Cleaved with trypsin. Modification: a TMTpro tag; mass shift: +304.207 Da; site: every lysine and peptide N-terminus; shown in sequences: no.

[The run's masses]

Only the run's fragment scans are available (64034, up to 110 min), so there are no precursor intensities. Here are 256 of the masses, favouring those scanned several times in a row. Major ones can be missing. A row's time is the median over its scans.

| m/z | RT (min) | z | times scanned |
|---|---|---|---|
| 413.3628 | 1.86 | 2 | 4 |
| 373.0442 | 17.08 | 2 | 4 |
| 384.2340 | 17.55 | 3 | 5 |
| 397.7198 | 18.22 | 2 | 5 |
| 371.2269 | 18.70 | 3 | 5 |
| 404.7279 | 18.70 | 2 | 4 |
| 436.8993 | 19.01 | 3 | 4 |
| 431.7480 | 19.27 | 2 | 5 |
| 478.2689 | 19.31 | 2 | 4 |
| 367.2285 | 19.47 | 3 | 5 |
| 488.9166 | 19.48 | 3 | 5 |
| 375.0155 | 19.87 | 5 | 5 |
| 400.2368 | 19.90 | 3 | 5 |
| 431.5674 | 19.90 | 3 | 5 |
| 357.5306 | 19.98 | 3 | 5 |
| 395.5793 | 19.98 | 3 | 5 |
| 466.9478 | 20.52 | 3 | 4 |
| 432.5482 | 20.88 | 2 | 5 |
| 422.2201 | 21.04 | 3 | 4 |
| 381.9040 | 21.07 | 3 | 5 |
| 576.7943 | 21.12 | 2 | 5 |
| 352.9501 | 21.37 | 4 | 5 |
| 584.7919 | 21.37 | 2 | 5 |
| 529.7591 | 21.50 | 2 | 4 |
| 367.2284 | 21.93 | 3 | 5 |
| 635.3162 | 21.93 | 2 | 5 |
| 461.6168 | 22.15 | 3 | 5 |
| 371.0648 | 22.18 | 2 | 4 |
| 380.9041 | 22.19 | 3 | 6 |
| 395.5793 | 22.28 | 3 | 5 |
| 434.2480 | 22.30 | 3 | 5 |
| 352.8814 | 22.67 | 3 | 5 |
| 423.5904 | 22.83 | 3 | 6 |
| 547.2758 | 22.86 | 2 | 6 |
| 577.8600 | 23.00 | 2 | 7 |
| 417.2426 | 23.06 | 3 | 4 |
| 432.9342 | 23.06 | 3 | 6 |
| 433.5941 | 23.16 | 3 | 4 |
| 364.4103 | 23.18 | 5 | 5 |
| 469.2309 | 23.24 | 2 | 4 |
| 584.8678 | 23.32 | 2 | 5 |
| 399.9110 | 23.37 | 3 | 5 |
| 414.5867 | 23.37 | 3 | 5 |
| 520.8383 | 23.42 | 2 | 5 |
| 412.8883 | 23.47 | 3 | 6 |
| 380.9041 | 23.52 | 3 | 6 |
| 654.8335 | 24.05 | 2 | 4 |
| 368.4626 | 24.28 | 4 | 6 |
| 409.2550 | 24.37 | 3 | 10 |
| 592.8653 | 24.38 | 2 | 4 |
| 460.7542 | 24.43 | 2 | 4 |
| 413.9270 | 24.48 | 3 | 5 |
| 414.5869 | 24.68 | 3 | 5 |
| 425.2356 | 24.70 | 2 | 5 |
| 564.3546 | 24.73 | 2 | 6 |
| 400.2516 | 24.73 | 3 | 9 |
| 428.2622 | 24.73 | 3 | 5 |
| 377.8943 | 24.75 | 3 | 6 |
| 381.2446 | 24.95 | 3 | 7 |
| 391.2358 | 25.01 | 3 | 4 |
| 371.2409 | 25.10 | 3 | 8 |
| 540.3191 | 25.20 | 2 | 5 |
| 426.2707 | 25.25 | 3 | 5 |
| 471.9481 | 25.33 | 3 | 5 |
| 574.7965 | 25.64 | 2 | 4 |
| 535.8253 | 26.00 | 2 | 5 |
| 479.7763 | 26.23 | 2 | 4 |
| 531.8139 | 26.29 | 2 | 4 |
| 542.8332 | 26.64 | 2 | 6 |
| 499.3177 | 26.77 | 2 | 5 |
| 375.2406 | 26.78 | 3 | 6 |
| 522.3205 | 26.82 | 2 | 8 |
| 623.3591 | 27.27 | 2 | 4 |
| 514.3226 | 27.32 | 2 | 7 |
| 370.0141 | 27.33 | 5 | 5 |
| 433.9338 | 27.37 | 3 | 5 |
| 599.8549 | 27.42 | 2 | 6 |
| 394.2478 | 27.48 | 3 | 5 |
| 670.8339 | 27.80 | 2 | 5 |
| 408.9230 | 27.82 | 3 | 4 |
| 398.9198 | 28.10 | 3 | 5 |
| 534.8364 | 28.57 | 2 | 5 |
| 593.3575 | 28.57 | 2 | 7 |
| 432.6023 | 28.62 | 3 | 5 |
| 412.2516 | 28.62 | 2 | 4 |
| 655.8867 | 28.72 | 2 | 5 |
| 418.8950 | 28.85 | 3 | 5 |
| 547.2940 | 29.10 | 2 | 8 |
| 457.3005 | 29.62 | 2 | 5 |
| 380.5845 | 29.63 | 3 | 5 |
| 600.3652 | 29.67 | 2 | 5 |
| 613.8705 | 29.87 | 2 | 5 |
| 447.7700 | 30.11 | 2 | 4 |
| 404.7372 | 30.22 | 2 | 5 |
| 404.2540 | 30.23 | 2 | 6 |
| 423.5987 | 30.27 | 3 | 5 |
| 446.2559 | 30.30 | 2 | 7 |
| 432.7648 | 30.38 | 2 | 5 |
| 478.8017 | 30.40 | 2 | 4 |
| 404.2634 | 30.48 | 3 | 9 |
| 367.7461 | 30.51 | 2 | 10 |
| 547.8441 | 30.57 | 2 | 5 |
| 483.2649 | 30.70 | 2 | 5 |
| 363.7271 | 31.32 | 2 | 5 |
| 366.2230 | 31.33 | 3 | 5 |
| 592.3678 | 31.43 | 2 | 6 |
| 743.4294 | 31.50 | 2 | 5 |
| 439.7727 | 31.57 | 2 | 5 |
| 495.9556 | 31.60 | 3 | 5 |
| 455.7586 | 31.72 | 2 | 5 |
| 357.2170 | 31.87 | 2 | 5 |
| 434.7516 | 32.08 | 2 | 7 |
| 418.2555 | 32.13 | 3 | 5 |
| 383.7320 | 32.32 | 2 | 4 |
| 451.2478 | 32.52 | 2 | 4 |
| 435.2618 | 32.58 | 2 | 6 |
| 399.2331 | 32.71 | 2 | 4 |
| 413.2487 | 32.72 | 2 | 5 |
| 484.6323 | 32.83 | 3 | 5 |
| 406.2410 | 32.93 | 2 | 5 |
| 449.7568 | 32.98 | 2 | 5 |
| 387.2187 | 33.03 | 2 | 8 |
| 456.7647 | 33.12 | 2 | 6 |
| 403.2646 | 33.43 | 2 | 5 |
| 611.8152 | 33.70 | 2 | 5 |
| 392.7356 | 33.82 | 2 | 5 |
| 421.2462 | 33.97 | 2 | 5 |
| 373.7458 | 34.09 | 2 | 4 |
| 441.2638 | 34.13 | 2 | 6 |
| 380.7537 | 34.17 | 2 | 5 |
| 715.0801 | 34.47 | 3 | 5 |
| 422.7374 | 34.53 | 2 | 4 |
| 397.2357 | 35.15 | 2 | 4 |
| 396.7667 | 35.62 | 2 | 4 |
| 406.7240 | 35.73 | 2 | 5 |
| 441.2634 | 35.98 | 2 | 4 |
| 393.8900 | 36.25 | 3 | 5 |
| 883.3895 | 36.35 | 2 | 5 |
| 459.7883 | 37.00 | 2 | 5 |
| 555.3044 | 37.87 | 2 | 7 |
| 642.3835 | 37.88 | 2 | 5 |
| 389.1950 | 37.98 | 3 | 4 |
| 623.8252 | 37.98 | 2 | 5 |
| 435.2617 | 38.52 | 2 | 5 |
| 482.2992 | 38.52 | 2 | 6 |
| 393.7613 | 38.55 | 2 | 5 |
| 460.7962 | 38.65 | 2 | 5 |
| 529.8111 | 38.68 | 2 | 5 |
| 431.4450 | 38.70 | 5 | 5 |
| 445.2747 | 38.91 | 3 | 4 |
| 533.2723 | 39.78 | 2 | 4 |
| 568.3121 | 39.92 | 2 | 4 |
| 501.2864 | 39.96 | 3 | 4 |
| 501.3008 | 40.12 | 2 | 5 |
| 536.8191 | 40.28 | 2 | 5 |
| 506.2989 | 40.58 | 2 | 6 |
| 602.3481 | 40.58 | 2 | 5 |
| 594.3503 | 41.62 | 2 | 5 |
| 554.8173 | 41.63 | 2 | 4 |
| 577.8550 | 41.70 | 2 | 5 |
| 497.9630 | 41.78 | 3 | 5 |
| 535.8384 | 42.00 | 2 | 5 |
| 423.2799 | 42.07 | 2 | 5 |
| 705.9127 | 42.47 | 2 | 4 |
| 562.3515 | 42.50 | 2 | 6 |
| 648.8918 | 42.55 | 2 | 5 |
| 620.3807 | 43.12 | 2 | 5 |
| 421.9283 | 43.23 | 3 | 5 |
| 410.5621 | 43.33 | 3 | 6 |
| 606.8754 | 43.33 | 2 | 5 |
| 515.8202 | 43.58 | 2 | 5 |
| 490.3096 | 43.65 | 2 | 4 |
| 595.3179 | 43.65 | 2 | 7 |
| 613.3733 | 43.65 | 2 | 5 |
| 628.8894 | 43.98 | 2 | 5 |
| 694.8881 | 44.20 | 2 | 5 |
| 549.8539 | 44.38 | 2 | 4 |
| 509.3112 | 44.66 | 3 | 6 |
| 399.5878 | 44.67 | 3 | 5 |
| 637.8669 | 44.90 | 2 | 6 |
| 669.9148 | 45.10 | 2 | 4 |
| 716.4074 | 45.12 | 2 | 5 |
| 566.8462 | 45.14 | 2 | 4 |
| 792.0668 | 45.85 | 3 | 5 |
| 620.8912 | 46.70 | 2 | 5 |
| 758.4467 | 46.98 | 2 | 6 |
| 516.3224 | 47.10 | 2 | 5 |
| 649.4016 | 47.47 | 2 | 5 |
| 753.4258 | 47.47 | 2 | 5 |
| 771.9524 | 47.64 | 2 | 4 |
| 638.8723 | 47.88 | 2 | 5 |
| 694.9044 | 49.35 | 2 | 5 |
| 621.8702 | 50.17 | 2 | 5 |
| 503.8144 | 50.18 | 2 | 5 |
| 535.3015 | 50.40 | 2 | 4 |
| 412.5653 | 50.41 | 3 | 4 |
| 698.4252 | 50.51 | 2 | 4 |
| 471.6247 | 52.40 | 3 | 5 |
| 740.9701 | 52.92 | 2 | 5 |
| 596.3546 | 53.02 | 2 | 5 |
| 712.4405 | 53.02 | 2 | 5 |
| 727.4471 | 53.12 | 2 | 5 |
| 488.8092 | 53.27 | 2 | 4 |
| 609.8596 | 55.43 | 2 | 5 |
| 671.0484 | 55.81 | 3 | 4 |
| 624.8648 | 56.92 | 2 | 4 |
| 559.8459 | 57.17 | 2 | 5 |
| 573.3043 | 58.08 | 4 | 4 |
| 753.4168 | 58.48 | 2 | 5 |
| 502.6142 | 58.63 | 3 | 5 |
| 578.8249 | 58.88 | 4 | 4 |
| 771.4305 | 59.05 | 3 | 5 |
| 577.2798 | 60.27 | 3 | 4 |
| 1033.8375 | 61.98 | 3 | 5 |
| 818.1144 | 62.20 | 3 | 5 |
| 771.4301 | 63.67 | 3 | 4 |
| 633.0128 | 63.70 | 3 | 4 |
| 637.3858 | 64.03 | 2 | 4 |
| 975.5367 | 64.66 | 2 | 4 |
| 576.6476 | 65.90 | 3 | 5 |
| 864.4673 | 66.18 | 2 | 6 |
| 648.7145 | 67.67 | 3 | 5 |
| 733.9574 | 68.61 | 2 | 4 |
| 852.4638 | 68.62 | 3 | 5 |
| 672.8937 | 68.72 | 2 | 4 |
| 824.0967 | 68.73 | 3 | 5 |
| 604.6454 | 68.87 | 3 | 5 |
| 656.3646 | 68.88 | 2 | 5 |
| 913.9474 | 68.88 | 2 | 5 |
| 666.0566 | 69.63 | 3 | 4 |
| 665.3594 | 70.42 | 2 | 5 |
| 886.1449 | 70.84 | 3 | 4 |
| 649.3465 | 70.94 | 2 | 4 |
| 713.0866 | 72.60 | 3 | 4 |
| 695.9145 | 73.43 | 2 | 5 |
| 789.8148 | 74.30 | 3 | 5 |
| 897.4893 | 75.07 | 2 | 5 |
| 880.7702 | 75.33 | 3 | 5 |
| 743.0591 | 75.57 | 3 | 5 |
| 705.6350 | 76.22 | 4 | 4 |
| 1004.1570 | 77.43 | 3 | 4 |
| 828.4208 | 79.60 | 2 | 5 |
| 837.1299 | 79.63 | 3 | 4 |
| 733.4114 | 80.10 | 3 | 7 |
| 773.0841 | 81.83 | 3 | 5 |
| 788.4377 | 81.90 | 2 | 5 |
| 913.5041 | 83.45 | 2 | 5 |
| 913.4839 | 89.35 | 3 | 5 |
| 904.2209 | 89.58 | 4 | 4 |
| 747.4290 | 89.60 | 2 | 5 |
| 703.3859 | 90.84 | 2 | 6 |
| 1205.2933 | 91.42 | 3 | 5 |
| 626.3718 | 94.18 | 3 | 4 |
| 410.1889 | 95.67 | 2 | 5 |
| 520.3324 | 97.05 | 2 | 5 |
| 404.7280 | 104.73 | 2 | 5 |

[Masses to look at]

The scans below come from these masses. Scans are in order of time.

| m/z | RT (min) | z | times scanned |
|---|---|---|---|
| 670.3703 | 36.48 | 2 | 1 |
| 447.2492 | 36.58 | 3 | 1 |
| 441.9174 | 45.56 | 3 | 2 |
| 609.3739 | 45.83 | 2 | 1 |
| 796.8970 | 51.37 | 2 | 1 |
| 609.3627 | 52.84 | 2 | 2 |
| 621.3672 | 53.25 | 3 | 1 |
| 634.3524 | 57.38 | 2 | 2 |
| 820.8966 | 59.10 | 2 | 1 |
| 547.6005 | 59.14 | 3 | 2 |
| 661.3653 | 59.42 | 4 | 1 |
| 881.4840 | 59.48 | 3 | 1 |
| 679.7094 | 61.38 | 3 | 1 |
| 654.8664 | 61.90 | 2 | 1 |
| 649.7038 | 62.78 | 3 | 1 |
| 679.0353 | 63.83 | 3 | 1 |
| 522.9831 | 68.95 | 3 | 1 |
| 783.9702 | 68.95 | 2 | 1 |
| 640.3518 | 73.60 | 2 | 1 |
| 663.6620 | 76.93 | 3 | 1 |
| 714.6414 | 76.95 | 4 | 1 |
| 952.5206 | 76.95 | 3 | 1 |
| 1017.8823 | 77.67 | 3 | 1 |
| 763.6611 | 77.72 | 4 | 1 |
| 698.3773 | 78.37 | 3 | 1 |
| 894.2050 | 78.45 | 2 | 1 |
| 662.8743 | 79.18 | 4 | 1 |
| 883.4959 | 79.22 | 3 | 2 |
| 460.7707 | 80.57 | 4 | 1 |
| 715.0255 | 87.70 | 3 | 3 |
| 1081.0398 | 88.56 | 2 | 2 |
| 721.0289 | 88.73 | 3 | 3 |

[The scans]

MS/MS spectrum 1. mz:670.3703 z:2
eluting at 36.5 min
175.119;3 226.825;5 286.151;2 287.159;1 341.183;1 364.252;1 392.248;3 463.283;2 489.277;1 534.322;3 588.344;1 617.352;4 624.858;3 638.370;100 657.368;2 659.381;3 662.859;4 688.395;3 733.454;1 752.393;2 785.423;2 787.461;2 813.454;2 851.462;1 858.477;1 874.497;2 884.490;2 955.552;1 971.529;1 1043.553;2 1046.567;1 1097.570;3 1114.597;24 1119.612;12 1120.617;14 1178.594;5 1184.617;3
Proposed peptide: SAAM(+15.99)AVSVQR
Probability: 0.90
Annotation:
- 175.119: y1
- 286.151: y2-17
- 364.252: a1
- 392.248: b1
- 463.283: b2
- 489.277: y4
- 534.322: b3
- 588.344: y5
- 638.370: prec-64^2
- 659.381: y6
- 688.395: b5-64
- 752.393: b5
- 787.461: b6-64
- 813.454: y8-64
- 851.462: b6
- 874.497: b7-64
- 884.490: y9-64

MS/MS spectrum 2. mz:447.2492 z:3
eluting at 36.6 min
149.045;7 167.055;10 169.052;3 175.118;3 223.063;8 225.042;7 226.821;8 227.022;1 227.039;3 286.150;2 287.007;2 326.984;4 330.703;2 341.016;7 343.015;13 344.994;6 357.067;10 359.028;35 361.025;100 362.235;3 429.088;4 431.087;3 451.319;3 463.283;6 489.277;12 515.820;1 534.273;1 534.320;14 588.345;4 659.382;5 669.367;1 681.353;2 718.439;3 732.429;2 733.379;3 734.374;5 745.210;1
The same neutral mass as scan 1, in a different charge state and at about the same time. Recurring here: scan 1's b2, b3, y1, y4, y5 and y6.
Proposed peptide: SAAM(+15.99)AVSVQR
Probability: 0.99
Annotation:
- 175.118: y1
- 286.150: y2-17
- 463.283: b2
- 489.277: y4
- 534.320: b3
- 588.345: y5
- 659.382: y6
- 681.353: b4

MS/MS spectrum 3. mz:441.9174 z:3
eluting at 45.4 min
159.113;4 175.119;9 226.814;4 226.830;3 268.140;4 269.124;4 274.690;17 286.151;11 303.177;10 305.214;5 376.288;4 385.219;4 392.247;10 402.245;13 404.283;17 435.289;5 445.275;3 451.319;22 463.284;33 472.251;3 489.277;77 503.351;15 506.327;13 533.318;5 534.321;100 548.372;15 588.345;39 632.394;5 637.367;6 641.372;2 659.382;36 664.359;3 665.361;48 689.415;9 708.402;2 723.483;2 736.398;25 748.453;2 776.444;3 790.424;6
Against scan 2, this peptide measures about 16.00 Da lighter. The peaks in common include that scan's b2, b3, y1, y4, y5 and y6. Moved by the same mass: that scan's b4 to 665.361.
Proposed peptide: SAAMAVSVQR
Probability: 0.99
Annotation:
- 175.119: y1
- 286.151: y2-17
- 303.177: y2
- 305.214: cleaved tag
- 385.219: y3-17
- 392.247: b1
- 402.245: y3
- 435.289: a2
- 445.275: b2-18
- 463.284: b2
- 472.251: y4-17
- 489.277: y4
- 506.327: a3
- 534.321: b3
- 588.345: y5
- 637.367: a4
- 641.372: y6-18
- 659.382: y6
- 665.361: b4
- 708.402: a5
- 736.398: b5
- 790.424: y7

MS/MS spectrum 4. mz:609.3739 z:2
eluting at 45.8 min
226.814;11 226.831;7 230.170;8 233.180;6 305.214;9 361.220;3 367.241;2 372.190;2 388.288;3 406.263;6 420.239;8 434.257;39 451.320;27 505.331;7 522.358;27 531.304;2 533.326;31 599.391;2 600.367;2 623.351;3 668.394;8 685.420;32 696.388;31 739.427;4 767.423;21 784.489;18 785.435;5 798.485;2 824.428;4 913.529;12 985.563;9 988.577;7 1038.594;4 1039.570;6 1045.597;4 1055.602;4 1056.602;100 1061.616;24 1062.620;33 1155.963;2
Proposed peptide: none found

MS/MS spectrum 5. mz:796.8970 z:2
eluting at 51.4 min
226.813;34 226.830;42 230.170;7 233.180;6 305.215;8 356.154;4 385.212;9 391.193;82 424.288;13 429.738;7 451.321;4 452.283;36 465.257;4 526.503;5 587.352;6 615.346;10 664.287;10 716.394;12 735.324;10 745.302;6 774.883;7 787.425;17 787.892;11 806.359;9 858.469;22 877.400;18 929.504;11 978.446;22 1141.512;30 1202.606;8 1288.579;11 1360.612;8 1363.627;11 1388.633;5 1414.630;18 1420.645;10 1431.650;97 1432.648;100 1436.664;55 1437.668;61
Proposed peptide: FYTAAAGTDSER
Probability: 0.99
Annotation:
- 305.215: cleaved tag
- 391.193: y3
- 424.288: a1
- 452.283: b1
- 587.352: a2
- 615.346: b2
- 664.287: y6
- 716.394: b3
- 735.324: y7
- 787.425: b4
- 787.892: prec-18^2
- 806.359: y8
- 858.469: b5
- 877.400: y9
- 929.504: b6
- 978.446: y10
- 1141.512: y11
- 1202.606: b9

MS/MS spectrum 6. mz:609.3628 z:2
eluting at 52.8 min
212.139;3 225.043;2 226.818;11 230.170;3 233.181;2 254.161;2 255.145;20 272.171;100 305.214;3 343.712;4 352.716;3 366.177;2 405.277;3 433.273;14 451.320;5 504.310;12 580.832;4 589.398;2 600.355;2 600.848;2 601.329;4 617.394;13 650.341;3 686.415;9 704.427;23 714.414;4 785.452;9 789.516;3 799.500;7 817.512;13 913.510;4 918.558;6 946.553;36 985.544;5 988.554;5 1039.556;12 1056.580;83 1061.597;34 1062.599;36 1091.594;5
Proposed peptide: QALSLEPR
Probability: 0.99
Annotation:
- 254.161: y2-18
- 255.145: y2-17
- 272.171: y2
- 305.214: cleaved tag
- 405.277: a1
- 433.273: b1
- 504.310: b2
- 589.398: a3
- 600.355: prec-18^2
- 600.848: prec-17^2
- 601.329: y5
- 617.394: b3
- 686.415: b4-18
- 704.427: b4
- 714.414: y6
- 785.452: y7
- 789.516: a5
- 799.500: b5-18
- 817.512: b5
- 918.558: a6
- 946.553: b6

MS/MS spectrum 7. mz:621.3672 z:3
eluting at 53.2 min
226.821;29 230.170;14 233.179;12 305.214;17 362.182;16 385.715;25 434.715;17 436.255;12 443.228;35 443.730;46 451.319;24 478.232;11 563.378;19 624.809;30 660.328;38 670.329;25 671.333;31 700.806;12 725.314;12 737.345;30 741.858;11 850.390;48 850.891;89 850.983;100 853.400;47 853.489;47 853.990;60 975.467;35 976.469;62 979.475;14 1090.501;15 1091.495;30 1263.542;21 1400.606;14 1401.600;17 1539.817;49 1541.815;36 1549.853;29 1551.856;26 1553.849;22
Proposed peptide: MGEDLEKK
Probability: 0.90
Annotation:
- 305.214: cleaved tag
- 436.255: b1
- 451.319: y1
- 563.378: y4^2
- 737.345: b4
- 979.475: b6

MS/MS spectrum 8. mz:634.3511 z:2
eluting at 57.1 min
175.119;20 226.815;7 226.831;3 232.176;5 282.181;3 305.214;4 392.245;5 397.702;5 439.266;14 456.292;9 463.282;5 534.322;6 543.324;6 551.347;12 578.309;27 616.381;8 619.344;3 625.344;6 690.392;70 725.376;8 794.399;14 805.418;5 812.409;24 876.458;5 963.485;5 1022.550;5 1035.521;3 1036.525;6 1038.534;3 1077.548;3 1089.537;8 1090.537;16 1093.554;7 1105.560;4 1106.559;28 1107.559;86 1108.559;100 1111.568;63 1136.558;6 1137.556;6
Proposed peptide: SADFSPLAR
Probability: 0.99
Annotation:
- 175.119: y1
- 282.181: internal-PLA
- 305.214: cleaved tag
- 392.245: b1
- 439.266: y4-17
- 456.292: y4
- 463.282: b2
- 543.324: y5
- 578.309: b3
- 625.344: prec-18^2
- 690.392: y6
- 725.376: b4
- 794.399: b5-18
- 805.418: y7
- 812.409: b5
- 876.458: y8
- 1022.550: b7

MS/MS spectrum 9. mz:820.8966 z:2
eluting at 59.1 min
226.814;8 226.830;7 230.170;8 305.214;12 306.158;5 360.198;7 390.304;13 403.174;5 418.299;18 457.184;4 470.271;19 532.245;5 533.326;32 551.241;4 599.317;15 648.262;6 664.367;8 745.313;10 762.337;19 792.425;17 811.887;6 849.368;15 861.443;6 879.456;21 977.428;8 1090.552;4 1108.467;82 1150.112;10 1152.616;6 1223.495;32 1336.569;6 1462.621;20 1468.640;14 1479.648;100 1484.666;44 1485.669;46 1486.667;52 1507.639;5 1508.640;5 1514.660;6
Proposed peptide: IDMQSPNMNMR
Probability: 0.99
Annotation:
- 305.214: cleaved tag
- 306.158: y2
- 390.304: a1
- 403.174: y3-17
- 418.299: b1
- 457.184: internal-PNMN
- 533.326: b2
- 551.241: y4
- 648.262: y5-17
- 664.367: b3
- 745.313: y6-17
- 762.337: y6
- 792.425: b4
- 811.887: prec-18^2
- 849.368: y7
- 861.443: b5-18
- 879.456: b5
- 977.428: y8
- 1090.552: b7
- 1108.467: y9
- 1223.495: y10

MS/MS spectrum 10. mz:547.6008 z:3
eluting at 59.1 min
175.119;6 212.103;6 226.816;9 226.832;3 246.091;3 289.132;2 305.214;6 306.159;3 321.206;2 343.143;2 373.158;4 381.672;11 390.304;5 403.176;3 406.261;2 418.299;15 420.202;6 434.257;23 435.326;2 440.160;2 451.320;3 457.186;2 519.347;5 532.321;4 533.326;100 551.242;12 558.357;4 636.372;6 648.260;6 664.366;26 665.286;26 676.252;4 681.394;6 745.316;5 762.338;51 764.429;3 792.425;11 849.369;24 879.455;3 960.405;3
The same neutral mass as scan 9, at another charge and at about the same time. The peaks in common include scan 9's b2, b3, b4, b5, y2, y4, y6 and y7.
Proposed peptide: IDMQSPNMNMR
Probability: 0.99
Annotation:
- 175.119: y1
- 212.103: internal-PN
- 246.091: internal-NM
- 289.132: y2-17
- 305.214: cleaved tag
- 306.159: y2
- 343.143: internal-PNM
- 373.158: y6-17^2
- 381.672: y6^2
- 390.304: a1
- 403.176: y3-17
- 418.299: b1
- 420.202: y3
- 457.186: internal-PNMN
- 533.326: b2
- 551.242: y4
- 636.372: a3
- 648.260: y5-17
- 664.366: b3
- 665.286: y5
- 745.316: y6-17
- 762.338: y6
- 764.429: a4
- 792.425: b4
- 849.369: y7
- 879.455: b5
- 960.405: y8-17

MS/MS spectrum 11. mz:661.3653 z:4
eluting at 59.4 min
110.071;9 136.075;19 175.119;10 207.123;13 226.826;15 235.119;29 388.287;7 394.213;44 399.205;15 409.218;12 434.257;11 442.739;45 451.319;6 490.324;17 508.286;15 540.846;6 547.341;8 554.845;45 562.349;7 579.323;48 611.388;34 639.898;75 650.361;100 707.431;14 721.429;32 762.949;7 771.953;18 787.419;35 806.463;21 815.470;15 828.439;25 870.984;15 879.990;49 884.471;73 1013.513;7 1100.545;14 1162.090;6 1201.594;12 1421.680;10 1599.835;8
Proposed peptide: ELKELGYTSEPHAAVAYR
Probability: 0.99
Annotation:
- 110.071: immonium H
- 136.075: immonium Y
- 175.119: y1
- 207.123: internal-PH-28
- 235.119: internal-PH
- 394.213: y7^2
- 409.218: y3
- 434.257: b1
- 442.739: y8^2
- 490.324: b3^2
- 508.286: y4
- 547.341: b2
- 554.845: b4^2
- 562.349: internal-KE
- 579.323: y5
- 611.388: b5^2
- 639.898: b6^2
- 650.361: y6
- 721.429: b7^2
- 762.949: b8-18^2
- 771.953: b8^2
- 787.419: y7
- 806.463: b9-18^2
- 815.470: b9^2
- 870.984: b10-18^2
- 879.990: b10^2
- 884.471: y8
- 1013.513: y9
- 1100.545: y10
- 1201.594: y11
- 1421.680: y13

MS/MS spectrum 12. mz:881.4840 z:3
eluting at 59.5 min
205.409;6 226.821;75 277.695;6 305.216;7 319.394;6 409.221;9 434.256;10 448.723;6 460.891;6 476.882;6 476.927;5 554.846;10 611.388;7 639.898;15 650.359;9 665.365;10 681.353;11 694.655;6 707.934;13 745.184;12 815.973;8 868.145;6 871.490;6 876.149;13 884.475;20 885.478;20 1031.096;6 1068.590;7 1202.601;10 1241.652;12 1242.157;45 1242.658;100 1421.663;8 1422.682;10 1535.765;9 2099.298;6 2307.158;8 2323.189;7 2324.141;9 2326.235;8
The same neutral mass as scan 11, at another charge and at about the same time. Recurring here: that scan's b1, b4^2, b5^2, b6^2, y3, y6, y8 and y13.
Proposed peptide: ELKELGYTSEPHAAVAYR
Probability: 0.90
Annotation:
- 305.216: cleaved tag
- 409.221: y3
- 434.256: b1
- 554.846: b4^2
- 611.388: b5^2
- 639.898: b6^2
- 650.359: y6
- 871.490: b10-17^2
- 884.475: y8
- 885.478: y8 isotope
- 1421.663: y13

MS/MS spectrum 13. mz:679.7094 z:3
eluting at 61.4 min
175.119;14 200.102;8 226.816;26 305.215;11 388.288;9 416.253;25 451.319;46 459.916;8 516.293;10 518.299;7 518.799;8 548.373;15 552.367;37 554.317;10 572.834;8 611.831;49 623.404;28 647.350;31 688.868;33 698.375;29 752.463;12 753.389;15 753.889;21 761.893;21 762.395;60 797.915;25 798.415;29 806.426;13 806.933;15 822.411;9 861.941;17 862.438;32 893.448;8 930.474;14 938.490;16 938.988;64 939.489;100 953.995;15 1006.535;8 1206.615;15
Proposed peptide: VVRGDAELAQSISMTR
Probability: 0.90
Annotation:
- 175.119: y1
- 305.215: cleaved tag
- 416.253: b5^2
- 516.293: b7^2
- 572.834: b8^2
- 822.411: y7
- 893.448: y8
- 1006.535: y9
- 1206.615: y11

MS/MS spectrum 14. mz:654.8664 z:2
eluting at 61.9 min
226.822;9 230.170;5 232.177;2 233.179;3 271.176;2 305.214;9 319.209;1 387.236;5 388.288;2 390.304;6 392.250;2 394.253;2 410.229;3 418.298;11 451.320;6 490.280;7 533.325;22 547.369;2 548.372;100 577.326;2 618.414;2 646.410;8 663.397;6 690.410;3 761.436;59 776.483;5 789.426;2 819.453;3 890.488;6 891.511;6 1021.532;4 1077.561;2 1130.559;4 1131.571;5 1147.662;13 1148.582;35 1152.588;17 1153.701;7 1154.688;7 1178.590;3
Proposed peptide: SQGLEAMIR
Probability: 0.90
Annotation:
- 271.176: y2-17
- 305.214: cleaved tag
- 392.250: b1
- 490.280: y4
- 577.326: b3
- 690.410: b4
- 789.426: y7
- 819.453: b5
- 890.488: b6
- 1021.532: b7

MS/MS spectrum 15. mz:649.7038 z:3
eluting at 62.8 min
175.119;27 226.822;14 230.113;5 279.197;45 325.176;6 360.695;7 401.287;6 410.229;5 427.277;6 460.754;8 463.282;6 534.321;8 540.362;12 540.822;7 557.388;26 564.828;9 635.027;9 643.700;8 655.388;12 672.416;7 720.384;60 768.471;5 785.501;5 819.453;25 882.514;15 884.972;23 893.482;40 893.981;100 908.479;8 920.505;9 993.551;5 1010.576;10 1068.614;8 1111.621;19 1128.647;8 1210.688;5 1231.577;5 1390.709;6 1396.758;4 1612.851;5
Proposed peptide: GTADAVTQNLDIIRR
Probability: 0.99
Annotation:
- 175.119: y1
- 230.113: internal-TQ
- 279.197: y4^2
- 427.277: y3-17
- 463.282: b2
- 534.321: b3
- 540.362: y4-17
- 557.388: y4
- 564.828: y9^2
- 643.700: prec-18^3
- 655.388: y5-17
- 672.416: y5
- 720.384: b5
- 768.471: y6-17
- 785.501: y6
- 819.453: b6
- 882.514: y7-17
- 920.505: b7
- 1010.576: y8-17
- 1111.621: y9-17
- 1128.647: y9
- 1210.688: y10-17
- 1390.709: b11
- 1396.758: y12-17

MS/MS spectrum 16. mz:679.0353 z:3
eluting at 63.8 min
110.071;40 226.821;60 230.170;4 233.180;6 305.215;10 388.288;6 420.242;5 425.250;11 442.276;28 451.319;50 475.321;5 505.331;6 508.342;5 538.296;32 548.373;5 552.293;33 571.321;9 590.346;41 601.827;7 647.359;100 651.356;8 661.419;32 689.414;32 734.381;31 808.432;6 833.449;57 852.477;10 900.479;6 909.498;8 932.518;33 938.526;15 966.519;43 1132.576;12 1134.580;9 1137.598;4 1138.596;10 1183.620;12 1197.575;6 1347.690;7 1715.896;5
Proposed peptide: GLN(+0.98)VYGGHVVYEPVAR
Probability: 0.99
Annotation:
- 110.071: immonium H
- 305.215: cleaved tag
- 425.250: y4-17
- 442.276: y4
- 475.321: b2
- 552.293: b8^2
- 571.321: y5
- 590.346: b3
- 601.827: b9^2
- 651.356: b10^2
- 661.419: a4
- 689.414: b4
- 734.381: y6
- 833.449: y7
- 852.477: b5
- 909.498: b6
- 932.518: y8
- 938.526: a7
- 966.519: b7
- 1183.620: y11

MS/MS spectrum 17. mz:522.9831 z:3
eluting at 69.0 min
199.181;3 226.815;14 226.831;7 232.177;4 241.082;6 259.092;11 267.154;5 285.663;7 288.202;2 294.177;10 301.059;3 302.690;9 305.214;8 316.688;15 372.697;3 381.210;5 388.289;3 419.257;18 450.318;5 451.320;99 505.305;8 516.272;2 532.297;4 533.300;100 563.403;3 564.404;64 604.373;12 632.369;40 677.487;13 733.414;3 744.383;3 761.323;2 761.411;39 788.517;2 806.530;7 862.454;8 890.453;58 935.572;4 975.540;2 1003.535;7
Proposed peptide: NNVEELLK
Probability: 0.75
Close rivals: NNVEELIK 0.25
Annotation for the leading candidate:
- 241.082: internal-EE-18
- 259.092: internal-EE
- 305.214: cleaved tag
- 419.257: b1
- 451.320: y1
- 505.305: a2
- 516.272: b2-17
- 533.300: b2
- 564.404: y2
- 604.373: a3
- 632.369: b3
- 677.487: y3
- 733.414: a4
- 744.383: b4-17
- 761.411: b4
- 788.517: y4-18
- 806.530: y4
- 862.454: a5
- 890.453: b5
- 935.572: y5
- 975.540: a6
- 1003.535: b6

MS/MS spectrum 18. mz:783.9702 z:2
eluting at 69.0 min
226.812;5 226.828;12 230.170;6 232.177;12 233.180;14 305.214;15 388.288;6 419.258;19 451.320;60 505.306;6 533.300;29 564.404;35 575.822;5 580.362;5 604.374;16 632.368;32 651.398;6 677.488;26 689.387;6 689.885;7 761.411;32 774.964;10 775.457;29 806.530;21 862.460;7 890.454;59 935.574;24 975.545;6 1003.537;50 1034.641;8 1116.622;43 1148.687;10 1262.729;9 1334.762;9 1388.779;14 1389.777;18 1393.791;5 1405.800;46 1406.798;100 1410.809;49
Proposed peptide: NNVEELLK
Probability: 0.75
Close rivals: NNVEELIK 0.25
Annotation for the leading candidate:
- 305.214: cleaved tag
- 419.258: b1
- 451.320: y1
- 505.306: a2
- 533.300: b2
- 564.404: y2
- 604.374: a3
- 632.368: b3
- 677.488: y3
- 761.411: b4
- 774.964: prec-18^2
- 775.457: prec-17^2
- 806.530: y4
- 862.460: a5
- 890.454: b5
- 935.574: y5
- 975.545: a6
- 1003.537: b6
- 1034.641: y6
- 1116.622: b7
- 1148.687: y7

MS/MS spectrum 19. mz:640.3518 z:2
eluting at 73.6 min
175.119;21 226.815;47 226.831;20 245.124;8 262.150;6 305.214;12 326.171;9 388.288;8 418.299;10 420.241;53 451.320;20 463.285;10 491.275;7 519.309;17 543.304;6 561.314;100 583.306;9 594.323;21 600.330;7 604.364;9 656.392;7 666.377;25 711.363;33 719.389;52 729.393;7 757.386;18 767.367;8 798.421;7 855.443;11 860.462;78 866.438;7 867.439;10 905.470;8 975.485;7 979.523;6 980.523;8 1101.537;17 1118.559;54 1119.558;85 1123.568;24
Proposed peptide: N(+0.98)AIDWLSR
Probability: 0.99
Annotation:
- 175.119: y1
- 245.124: y2-17
- 262.150: y2
- 305.214: cleaved tag
- 420.241: b1
- 463.285: a2
- 491.275: b2
- 543.304: y4-18
- 561.314: y4
- 604.364: b3
- 719.389: b4
- 860.462: y7
- 905.470: b5

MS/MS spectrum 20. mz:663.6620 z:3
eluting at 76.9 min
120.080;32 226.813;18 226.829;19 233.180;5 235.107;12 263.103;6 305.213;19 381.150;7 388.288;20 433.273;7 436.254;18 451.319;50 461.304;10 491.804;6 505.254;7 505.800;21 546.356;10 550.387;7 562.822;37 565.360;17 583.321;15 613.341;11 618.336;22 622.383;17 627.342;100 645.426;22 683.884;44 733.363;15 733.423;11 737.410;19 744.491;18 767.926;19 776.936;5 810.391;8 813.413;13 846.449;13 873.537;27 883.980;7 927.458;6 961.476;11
Proposed peptide: MFTENTDLDLQMAR
Probability: 0.99
Annotation:
- 120.080: immonium F
- 305.213: cleaved tag
- 436.254: b1
- 505.254: y4
- 583.321: b2
- 618.336: y5
- 733.363: y6
- 813.413: b4
- 846.449: y7
- 927.458: b5
- 961.476: y8

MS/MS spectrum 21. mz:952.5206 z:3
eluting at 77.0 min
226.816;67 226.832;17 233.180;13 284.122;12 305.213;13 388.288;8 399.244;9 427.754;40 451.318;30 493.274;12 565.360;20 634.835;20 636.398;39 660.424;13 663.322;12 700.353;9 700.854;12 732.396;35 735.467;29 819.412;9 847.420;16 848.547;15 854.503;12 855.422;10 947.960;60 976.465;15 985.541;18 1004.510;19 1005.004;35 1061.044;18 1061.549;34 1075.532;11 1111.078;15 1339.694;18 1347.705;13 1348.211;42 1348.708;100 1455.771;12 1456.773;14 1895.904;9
Proposed peptide: SASNENFRDQLAAADIIVANK
Probability: 0.90
Annotation:
- 305.213: cleaved tag
- 451.318: y1
- 565.360: y2
- 636.398: y3
- 663.322: b9^2
- 735.467: y4
- 819.412: b12^2
- 848.547: y5
- 947.960: b15^2
- 1004.510: b16^2
- 1005.004: b16^2 isotope
- 1061.044: b17^2
- 1061.549: b17^2 isotope

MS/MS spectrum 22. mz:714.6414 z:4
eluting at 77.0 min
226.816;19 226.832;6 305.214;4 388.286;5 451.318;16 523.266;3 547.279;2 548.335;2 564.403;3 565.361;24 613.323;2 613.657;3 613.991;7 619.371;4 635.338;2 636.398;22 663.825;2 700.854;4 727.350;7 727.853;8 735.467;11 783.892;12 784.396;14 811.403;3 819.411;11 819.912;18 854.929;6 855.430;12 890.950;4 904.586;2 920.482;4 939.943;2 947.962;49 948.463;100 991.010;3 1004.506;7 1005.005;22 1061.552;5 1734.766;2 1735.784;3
The same neutral mass as scan 21, at another charge and at about the same time. Recurring here: that scan's b12^2, b15^2, b16^2, y1, y2, y3 and y4.
Proposed peptide: SASNENFRDQLAAADIIVANK
Probability: 0.99
Annotation:
- 305.214: cleaved tag
- 451.318: y1
- 548.335: y2-17
- 565.361: y2
- 619.371: y3-17
- 636.398: y3
- 727.350: b10^2
- 727.853: b10^2 isotope
- 735.467: y4
- 783.892: b11^2
- 784.396: b11^2 isotope
- 819.411: b12^2
- 819.912: b12^2 isotope
- 854.929: b13^2
- 855.430: b13^2 isotope
- 947.962: b15^2
- 948.463: b15^2 isotope
- 1004.506: b16^2

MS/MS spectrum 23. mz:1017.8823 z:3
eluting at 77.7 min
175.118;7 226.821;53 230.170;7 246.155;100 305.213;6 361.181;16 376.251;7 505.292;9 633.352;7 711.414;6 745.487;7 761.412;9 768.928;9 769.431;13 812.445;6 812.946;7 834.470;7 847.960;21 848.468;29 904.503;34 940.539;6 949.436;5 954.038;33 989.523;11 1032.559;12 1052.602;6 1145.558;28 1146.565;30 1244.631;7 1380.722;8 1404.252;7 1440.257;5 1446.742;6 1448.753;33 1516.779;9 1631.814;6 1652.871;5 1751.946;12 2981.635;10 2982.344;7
Proposed peptide: AEQQLDKDSAIVPVYYYVN(+0.98)AR
Probability: 0.99
Annotation:
- 175.118: y1
- 246.155: y2
- 305.213: cleaved tag
- 361.181: y3
- 376.251: b1
- 505.292: b2
- 633.352: b3
- 711.414: b7^2
- 761.412: b4
- 768.928: b8^2
- 769.431: b8^2 isotope
- 812.445: b9^2
- 812.946: b9^2 isotope
- 847.960: b10^2
- 848.468: b10^2 isotope
- 904.503: b11^2
- 949.436: y7
- 954.038: b12^2
- 989.523: b6
- 1145.558: y9
- 1146.565: y9 isotope
- 1244.631: y10

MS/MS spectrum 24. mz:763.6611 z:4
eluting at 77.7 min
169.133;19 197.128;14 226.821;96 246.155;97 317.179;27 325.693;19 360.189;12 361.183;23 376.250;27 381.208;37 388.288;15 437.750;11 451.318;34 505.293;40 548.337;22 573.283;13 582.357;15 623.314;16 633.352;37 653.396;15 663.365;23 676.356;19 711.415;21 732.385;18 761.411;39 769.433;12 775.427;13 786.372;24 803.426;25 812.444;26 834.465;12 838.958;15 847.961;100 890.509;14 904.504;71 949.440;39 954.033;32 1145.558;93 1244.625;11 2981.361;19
Same neutral mass as scan 23, in a different charge state and at about the same time. Shared peaks include scan 23's b10^2, b11^2, b12^2, y2, y3, y7, y9 and y10.
Proposed peptide: AEQQLDKDSAIVPVYYYVN(+0.98)AR
Probability: 0.99
Annotation:
- 169.133: internal-VP-28
- 197.128: internal-VP
- 246.155: y2
- 360.189: internal-PVY
- 361.183: y3
- 376.250: b1
- 505.293: b2
- 548.337: internal-DK
- 573.283: y9^2
- 623.314: y5
- 633.352: b3
- 663.365: internal-DKD
- 711.415: b7^2
- 761.411: b4
- 786.372: y6
- 812.444: b9^2
- 838.958: b10-18^2
- 847.961: b10^2
- 904.504: b11^2
- 949.440: y7
- 954.033: b12^2
- 1145.558: y9
- 1244.625: y10

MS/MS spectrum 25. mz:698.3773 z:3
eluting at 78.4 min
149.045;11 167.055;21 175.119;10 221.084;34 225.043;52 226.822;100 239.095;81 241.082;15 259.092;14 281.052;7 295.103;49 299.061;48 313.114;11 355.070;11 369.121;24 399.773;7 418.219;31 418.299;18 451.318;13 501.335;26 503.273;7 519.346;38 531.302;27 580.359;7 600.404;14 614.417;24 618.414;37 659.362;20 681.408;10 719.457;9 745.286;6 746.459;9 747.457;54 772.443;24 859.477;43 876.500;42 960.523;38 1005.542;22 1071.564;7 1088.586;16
Proposed peptide: LTVEEEQTSLQLGWR
Probability: 0.99
Annotation:
- 175.119: y1
- 241.082: internal-EE-18
- 259.092: internal-EE
- 418.219: y3
- 418.299: b1
- 501.335: b2-18
- 519.346: b2
- 531.302: y4
- 600.404: b3-18
- 618.414: b3
- 659.362: y5
- 719.457: a4
- 747.457: b4
- 772.443: y6
- 859.477: y7
- 876.500: b5
- 960.523: y8
- 1005.542: b6
- 1071.564: y9-17
- 1088.586: y9

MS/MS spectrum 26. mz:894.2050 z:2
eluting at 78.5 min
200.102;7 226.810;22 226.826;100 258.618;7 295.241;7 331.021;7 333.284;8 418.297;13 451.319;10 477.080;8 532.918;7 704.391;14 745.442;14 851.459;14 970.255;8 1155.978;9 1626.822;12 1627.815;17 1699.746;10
Proposed peptide: unknown

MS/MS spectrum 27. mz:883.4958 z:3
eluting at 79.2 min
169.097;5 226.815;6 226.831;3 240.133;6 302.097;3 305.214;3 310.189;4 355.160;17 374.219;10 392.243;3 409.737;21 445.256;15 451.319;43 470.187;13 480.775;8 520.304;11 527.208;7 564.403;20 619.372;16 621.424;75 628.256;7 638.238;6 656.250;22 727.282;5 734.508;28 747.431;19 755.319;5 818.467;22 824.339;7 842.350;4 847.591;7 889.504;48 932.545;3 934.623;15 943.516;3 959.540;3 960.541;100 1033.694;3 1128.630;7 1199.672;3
Proposed peptide: SQVQAAAPAADDGEVSLLGLK
Probability: 0.99
Annotation:
- 169.097: internal-AP
- 240.133: internal-AAP
- 302.097: internal-ADD
- 305.214: cleaved tag
- 355.160: internal-PAAD
- 392.243: b1
- 451.319: y1
- 470.187: internal-PAADD
- 520.304: b2
- 527.208: internal-PAADDG
- 564.403: y2
- 619.372: b3
- 621.424: y3
- 734.508: y4
- 747.431: b4
- 818.467: b5
- 847.591: y5
- 889.504: b6
- 932.545: a7
- 934.623: y6
- 943.516: b7-17
- 960.541: b7
- 1033.694: y7
- 1128.630: b9
- 1199.672: b10

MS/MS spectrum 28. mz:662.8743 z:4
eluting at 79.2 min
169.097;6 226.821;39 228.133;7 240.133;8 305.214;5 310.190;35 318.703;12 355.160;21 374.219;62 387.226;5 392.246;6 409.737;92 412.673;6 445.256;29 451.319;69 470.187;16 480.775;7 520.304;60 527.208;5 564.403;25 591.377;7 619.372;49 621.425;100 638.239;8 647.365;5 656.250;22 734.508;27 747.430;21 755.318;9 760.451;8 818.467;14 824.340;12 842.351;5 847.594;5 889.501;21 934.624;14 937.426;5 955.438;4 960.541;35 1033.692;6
The same neutral mass as scan 27, in a different charge state and at about the same time. Recurring here: scan 27's b7, y1, y2, y3, y4, y5, y6 and y7.
Proposed peptide: SQVQAAAPAADDGEVSLLGLK
Probability: 0.99
Annotation:
- 169.097: internal-AP
- 228.133: internal-QV
- 240.133: internal-AAP
- 305.214: cleaved tag
- 355.160: internal-PAAD
- 392.246: b1
- 451.319: y1
- 470.187: internal-PAADD
- 520.304: b2
- 527.208: internal-PAADDG
- 564.403: y2
- 591.377: a3
- 619.372: b3
- 621.425: y3
- 734.508: y4
- 747.430: b4
- 818.467: b5
- 847.594: y5
- 889.501: b6
- 934.624: y6
- 960.541: b7
- 1033.692: y7

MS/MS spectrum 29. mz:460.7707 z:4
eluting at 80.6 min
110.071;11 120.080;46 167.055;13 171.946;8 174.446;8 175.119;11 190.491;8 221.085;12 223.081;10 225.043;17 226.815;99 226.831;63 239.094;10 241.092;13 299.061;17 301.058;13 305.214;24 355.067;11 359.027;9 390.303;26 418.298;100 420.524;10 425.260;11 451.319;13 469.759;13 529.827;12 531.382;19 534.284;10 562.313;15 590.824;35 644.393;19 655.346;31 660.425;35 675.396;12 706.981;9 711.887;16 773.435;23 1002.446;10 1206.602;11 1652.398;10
Proposed peptide: ILELEREVEHLR
Probability: 0.99
Annotation:
- 110.071: immonium H
- 175.119: y1
- 305.214: cleaved tag
- 390.303: a1
- 418.298: b1
- 425.260: y3
- 469.759: y7^2
- 529.827: b6^2
- 531.382: b2
- 534.284: y8^2
- 590.824: y9^2
- 655.346: y10^2
- 660.425: b3
- 711.887: y11^2

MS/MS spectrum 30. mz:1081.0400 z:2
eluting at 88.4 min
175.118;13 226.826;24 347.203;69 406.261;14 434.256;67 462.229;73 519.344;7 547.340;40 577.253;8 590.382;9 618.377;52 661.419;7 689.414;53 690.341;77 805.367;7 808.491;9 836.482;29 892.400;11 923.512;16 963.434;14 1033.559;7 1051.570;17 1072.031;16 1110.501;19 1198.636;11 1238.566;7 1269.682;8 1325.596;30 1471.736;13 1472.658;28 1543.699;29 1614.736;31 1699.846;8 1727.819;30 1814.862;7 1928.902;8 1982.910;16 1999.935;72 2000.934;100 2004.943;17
Proposed peptide: ELAAFSQFASDLDDATR
Probability: 0.99
Annotation:
- 175.118: y1
- 347.203: y3
- 406.261: a1
- 434.256: b1
- 462.229: y4
- 519.344: a2
- 547.340: b2
- 577.253: y5
- 590.382: a3
- 618.377: b3
- 661.419: a4
- 689.414: b4
- 690.341: y6
- 805.367: y7
- 808.491: a5
- 836.482: b5
- 892.400: y8
- 923.512: b6
- 963.434: y9
- 1033.559: b7-18
- 1051.570: b7
- 1072.031: prec-18^2
- 1110.501: y10
- 1198.636: b8
- 1238.566: y11
- 1269.682: b9
- 1325.596: y12
- 1471.736: b11
- 1472.658: y13
- 1543.699: y14
- 1614.736: y15
- 1699.846: b13
- 1727.819: y16
- 1814.862: b14

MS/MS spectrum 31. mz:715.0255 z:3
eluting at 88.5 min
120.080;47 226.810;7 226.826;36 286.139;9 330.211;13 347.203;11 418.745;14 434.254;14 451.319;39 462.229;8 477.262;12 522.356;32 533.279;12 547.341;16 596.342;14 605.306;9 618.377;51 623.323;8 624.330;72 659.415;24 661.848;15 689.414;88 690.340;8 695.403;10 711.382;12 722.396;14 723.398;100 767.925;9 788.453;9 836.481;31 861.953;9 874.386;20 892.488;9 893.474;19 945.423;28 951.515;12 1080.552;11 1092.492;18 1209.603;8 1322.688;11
Proposed peptide: ELAAFSQFASD(-18.01)LDDATR
Probability: 0.50
Close rivals: ELAAFSQFAS(-18.01)DLDDATR 0.40
Annotation for the leading candidate:
- 120.080: immonium F
- 347.203: y3
- 434.254: b1
- 462.229: y4
- 547.341: b2
- 618.377: b3
- 689.414: b4
- 690.340: y6
- 836.481: b5
- 874.386: y8
- 945.423: y9
- 1092.492: y10

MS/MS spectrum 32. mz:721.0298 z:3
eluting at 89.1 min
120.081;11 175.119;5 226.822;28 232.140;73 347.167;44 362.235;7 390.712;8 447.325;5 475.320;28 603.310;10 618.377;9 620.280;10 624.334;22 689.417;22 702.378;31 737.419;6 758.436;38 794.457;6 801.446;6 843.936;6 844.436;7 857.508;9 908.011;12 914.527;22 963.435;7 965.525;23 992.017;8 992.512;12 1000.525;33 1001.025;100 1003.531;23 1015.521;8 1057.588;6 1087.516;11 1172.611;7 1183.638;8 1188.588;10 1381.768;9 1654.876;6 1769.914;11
Same neutral mass as scan 30, at another charge. The peaks in common include that scan's b3, b4, y1 and y9.
Proposed peptide: ELAAFSQFASDLDDATR
Probability: 0.90
Annotation:
- 120.081: immonium F
- 175.119: y1
- 618.377: b3
- 689.417: b4
- 963.435: y9

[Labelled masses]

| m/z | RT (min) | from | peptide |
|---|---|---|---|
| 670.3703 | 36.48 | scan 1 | SAAM(+15.99)AVSVQR |
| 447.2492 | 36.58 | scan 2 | SAAM(+15.99)AVSVQR |
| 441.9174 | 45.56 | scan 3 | SAAMAVSVQR |
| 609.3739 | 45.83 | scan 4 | not assigned |
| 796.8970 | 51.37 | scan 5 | FYTAAAGTDSER |
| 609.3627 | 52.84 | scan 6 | QALSLEPR |
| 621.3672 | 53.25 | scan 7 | MGEDLEKK |
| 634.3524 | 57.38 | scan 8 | SADFSPLAR |
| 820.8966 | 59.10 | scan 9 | IDMQSPNMNMR |
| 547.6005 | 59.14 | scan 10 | IDMQSPNMNMR |
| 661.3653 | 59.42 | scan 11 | ELKELGYTSEPHAAVAYR |
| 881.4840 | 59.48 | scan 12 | ELKELGYTSEPHAAVAYR |
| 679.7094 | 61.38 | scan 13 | VVRGDAELAQSISMTR |
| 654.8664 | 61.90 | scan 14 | SQGLEAMIR |
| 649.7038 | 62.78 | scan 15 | GTADAVTQNLDIIRR |
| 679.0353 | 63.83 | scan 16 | GLN(+0.98)VYGGHVVYEPVAR |
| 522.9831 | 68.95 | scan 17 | NNVEELLK (I or L uncertain) |
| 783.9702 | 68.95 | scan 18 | NNVEELLK (I or L uncertain) |
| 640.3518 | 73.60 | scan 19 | N(+0.98)AIDWLSR |
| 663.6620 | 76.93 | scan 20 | MFTENTDLDLQMAR |
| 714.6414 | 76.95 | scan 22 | SASNENFRDQLAAADIIVANK |
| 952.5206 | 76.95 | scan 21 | SASNENFRDQLAAADIIVANK |
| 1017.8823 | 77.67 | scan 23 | AEQQLDKDSAIVPVYYYVN(+0.98)AR |
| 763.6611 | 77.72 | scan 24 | AEQQLDKDSAIVPVYYYVN(+0.98)AR |
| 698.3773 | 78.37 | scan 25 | LTVEEEQTSLQLGWR |
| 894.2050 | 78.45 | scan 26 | not assigned |
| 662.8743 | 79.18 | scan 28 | SQVQAAAPAADDGEVSLLGLK |
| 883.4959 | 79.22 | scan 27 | SQVQAAAPAADDGEVSLLGLK |
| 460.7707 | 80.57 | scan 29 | ILELEREVEHLR |
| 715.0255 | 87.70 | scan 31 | ELAAFSQFASD(-18.01)LDDATR (site uncertain) |
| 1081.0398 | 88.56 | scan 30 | ELAAFSQFASDLDDATR |
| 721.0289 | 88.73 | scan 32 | ELAAFSQFASDLDDATR |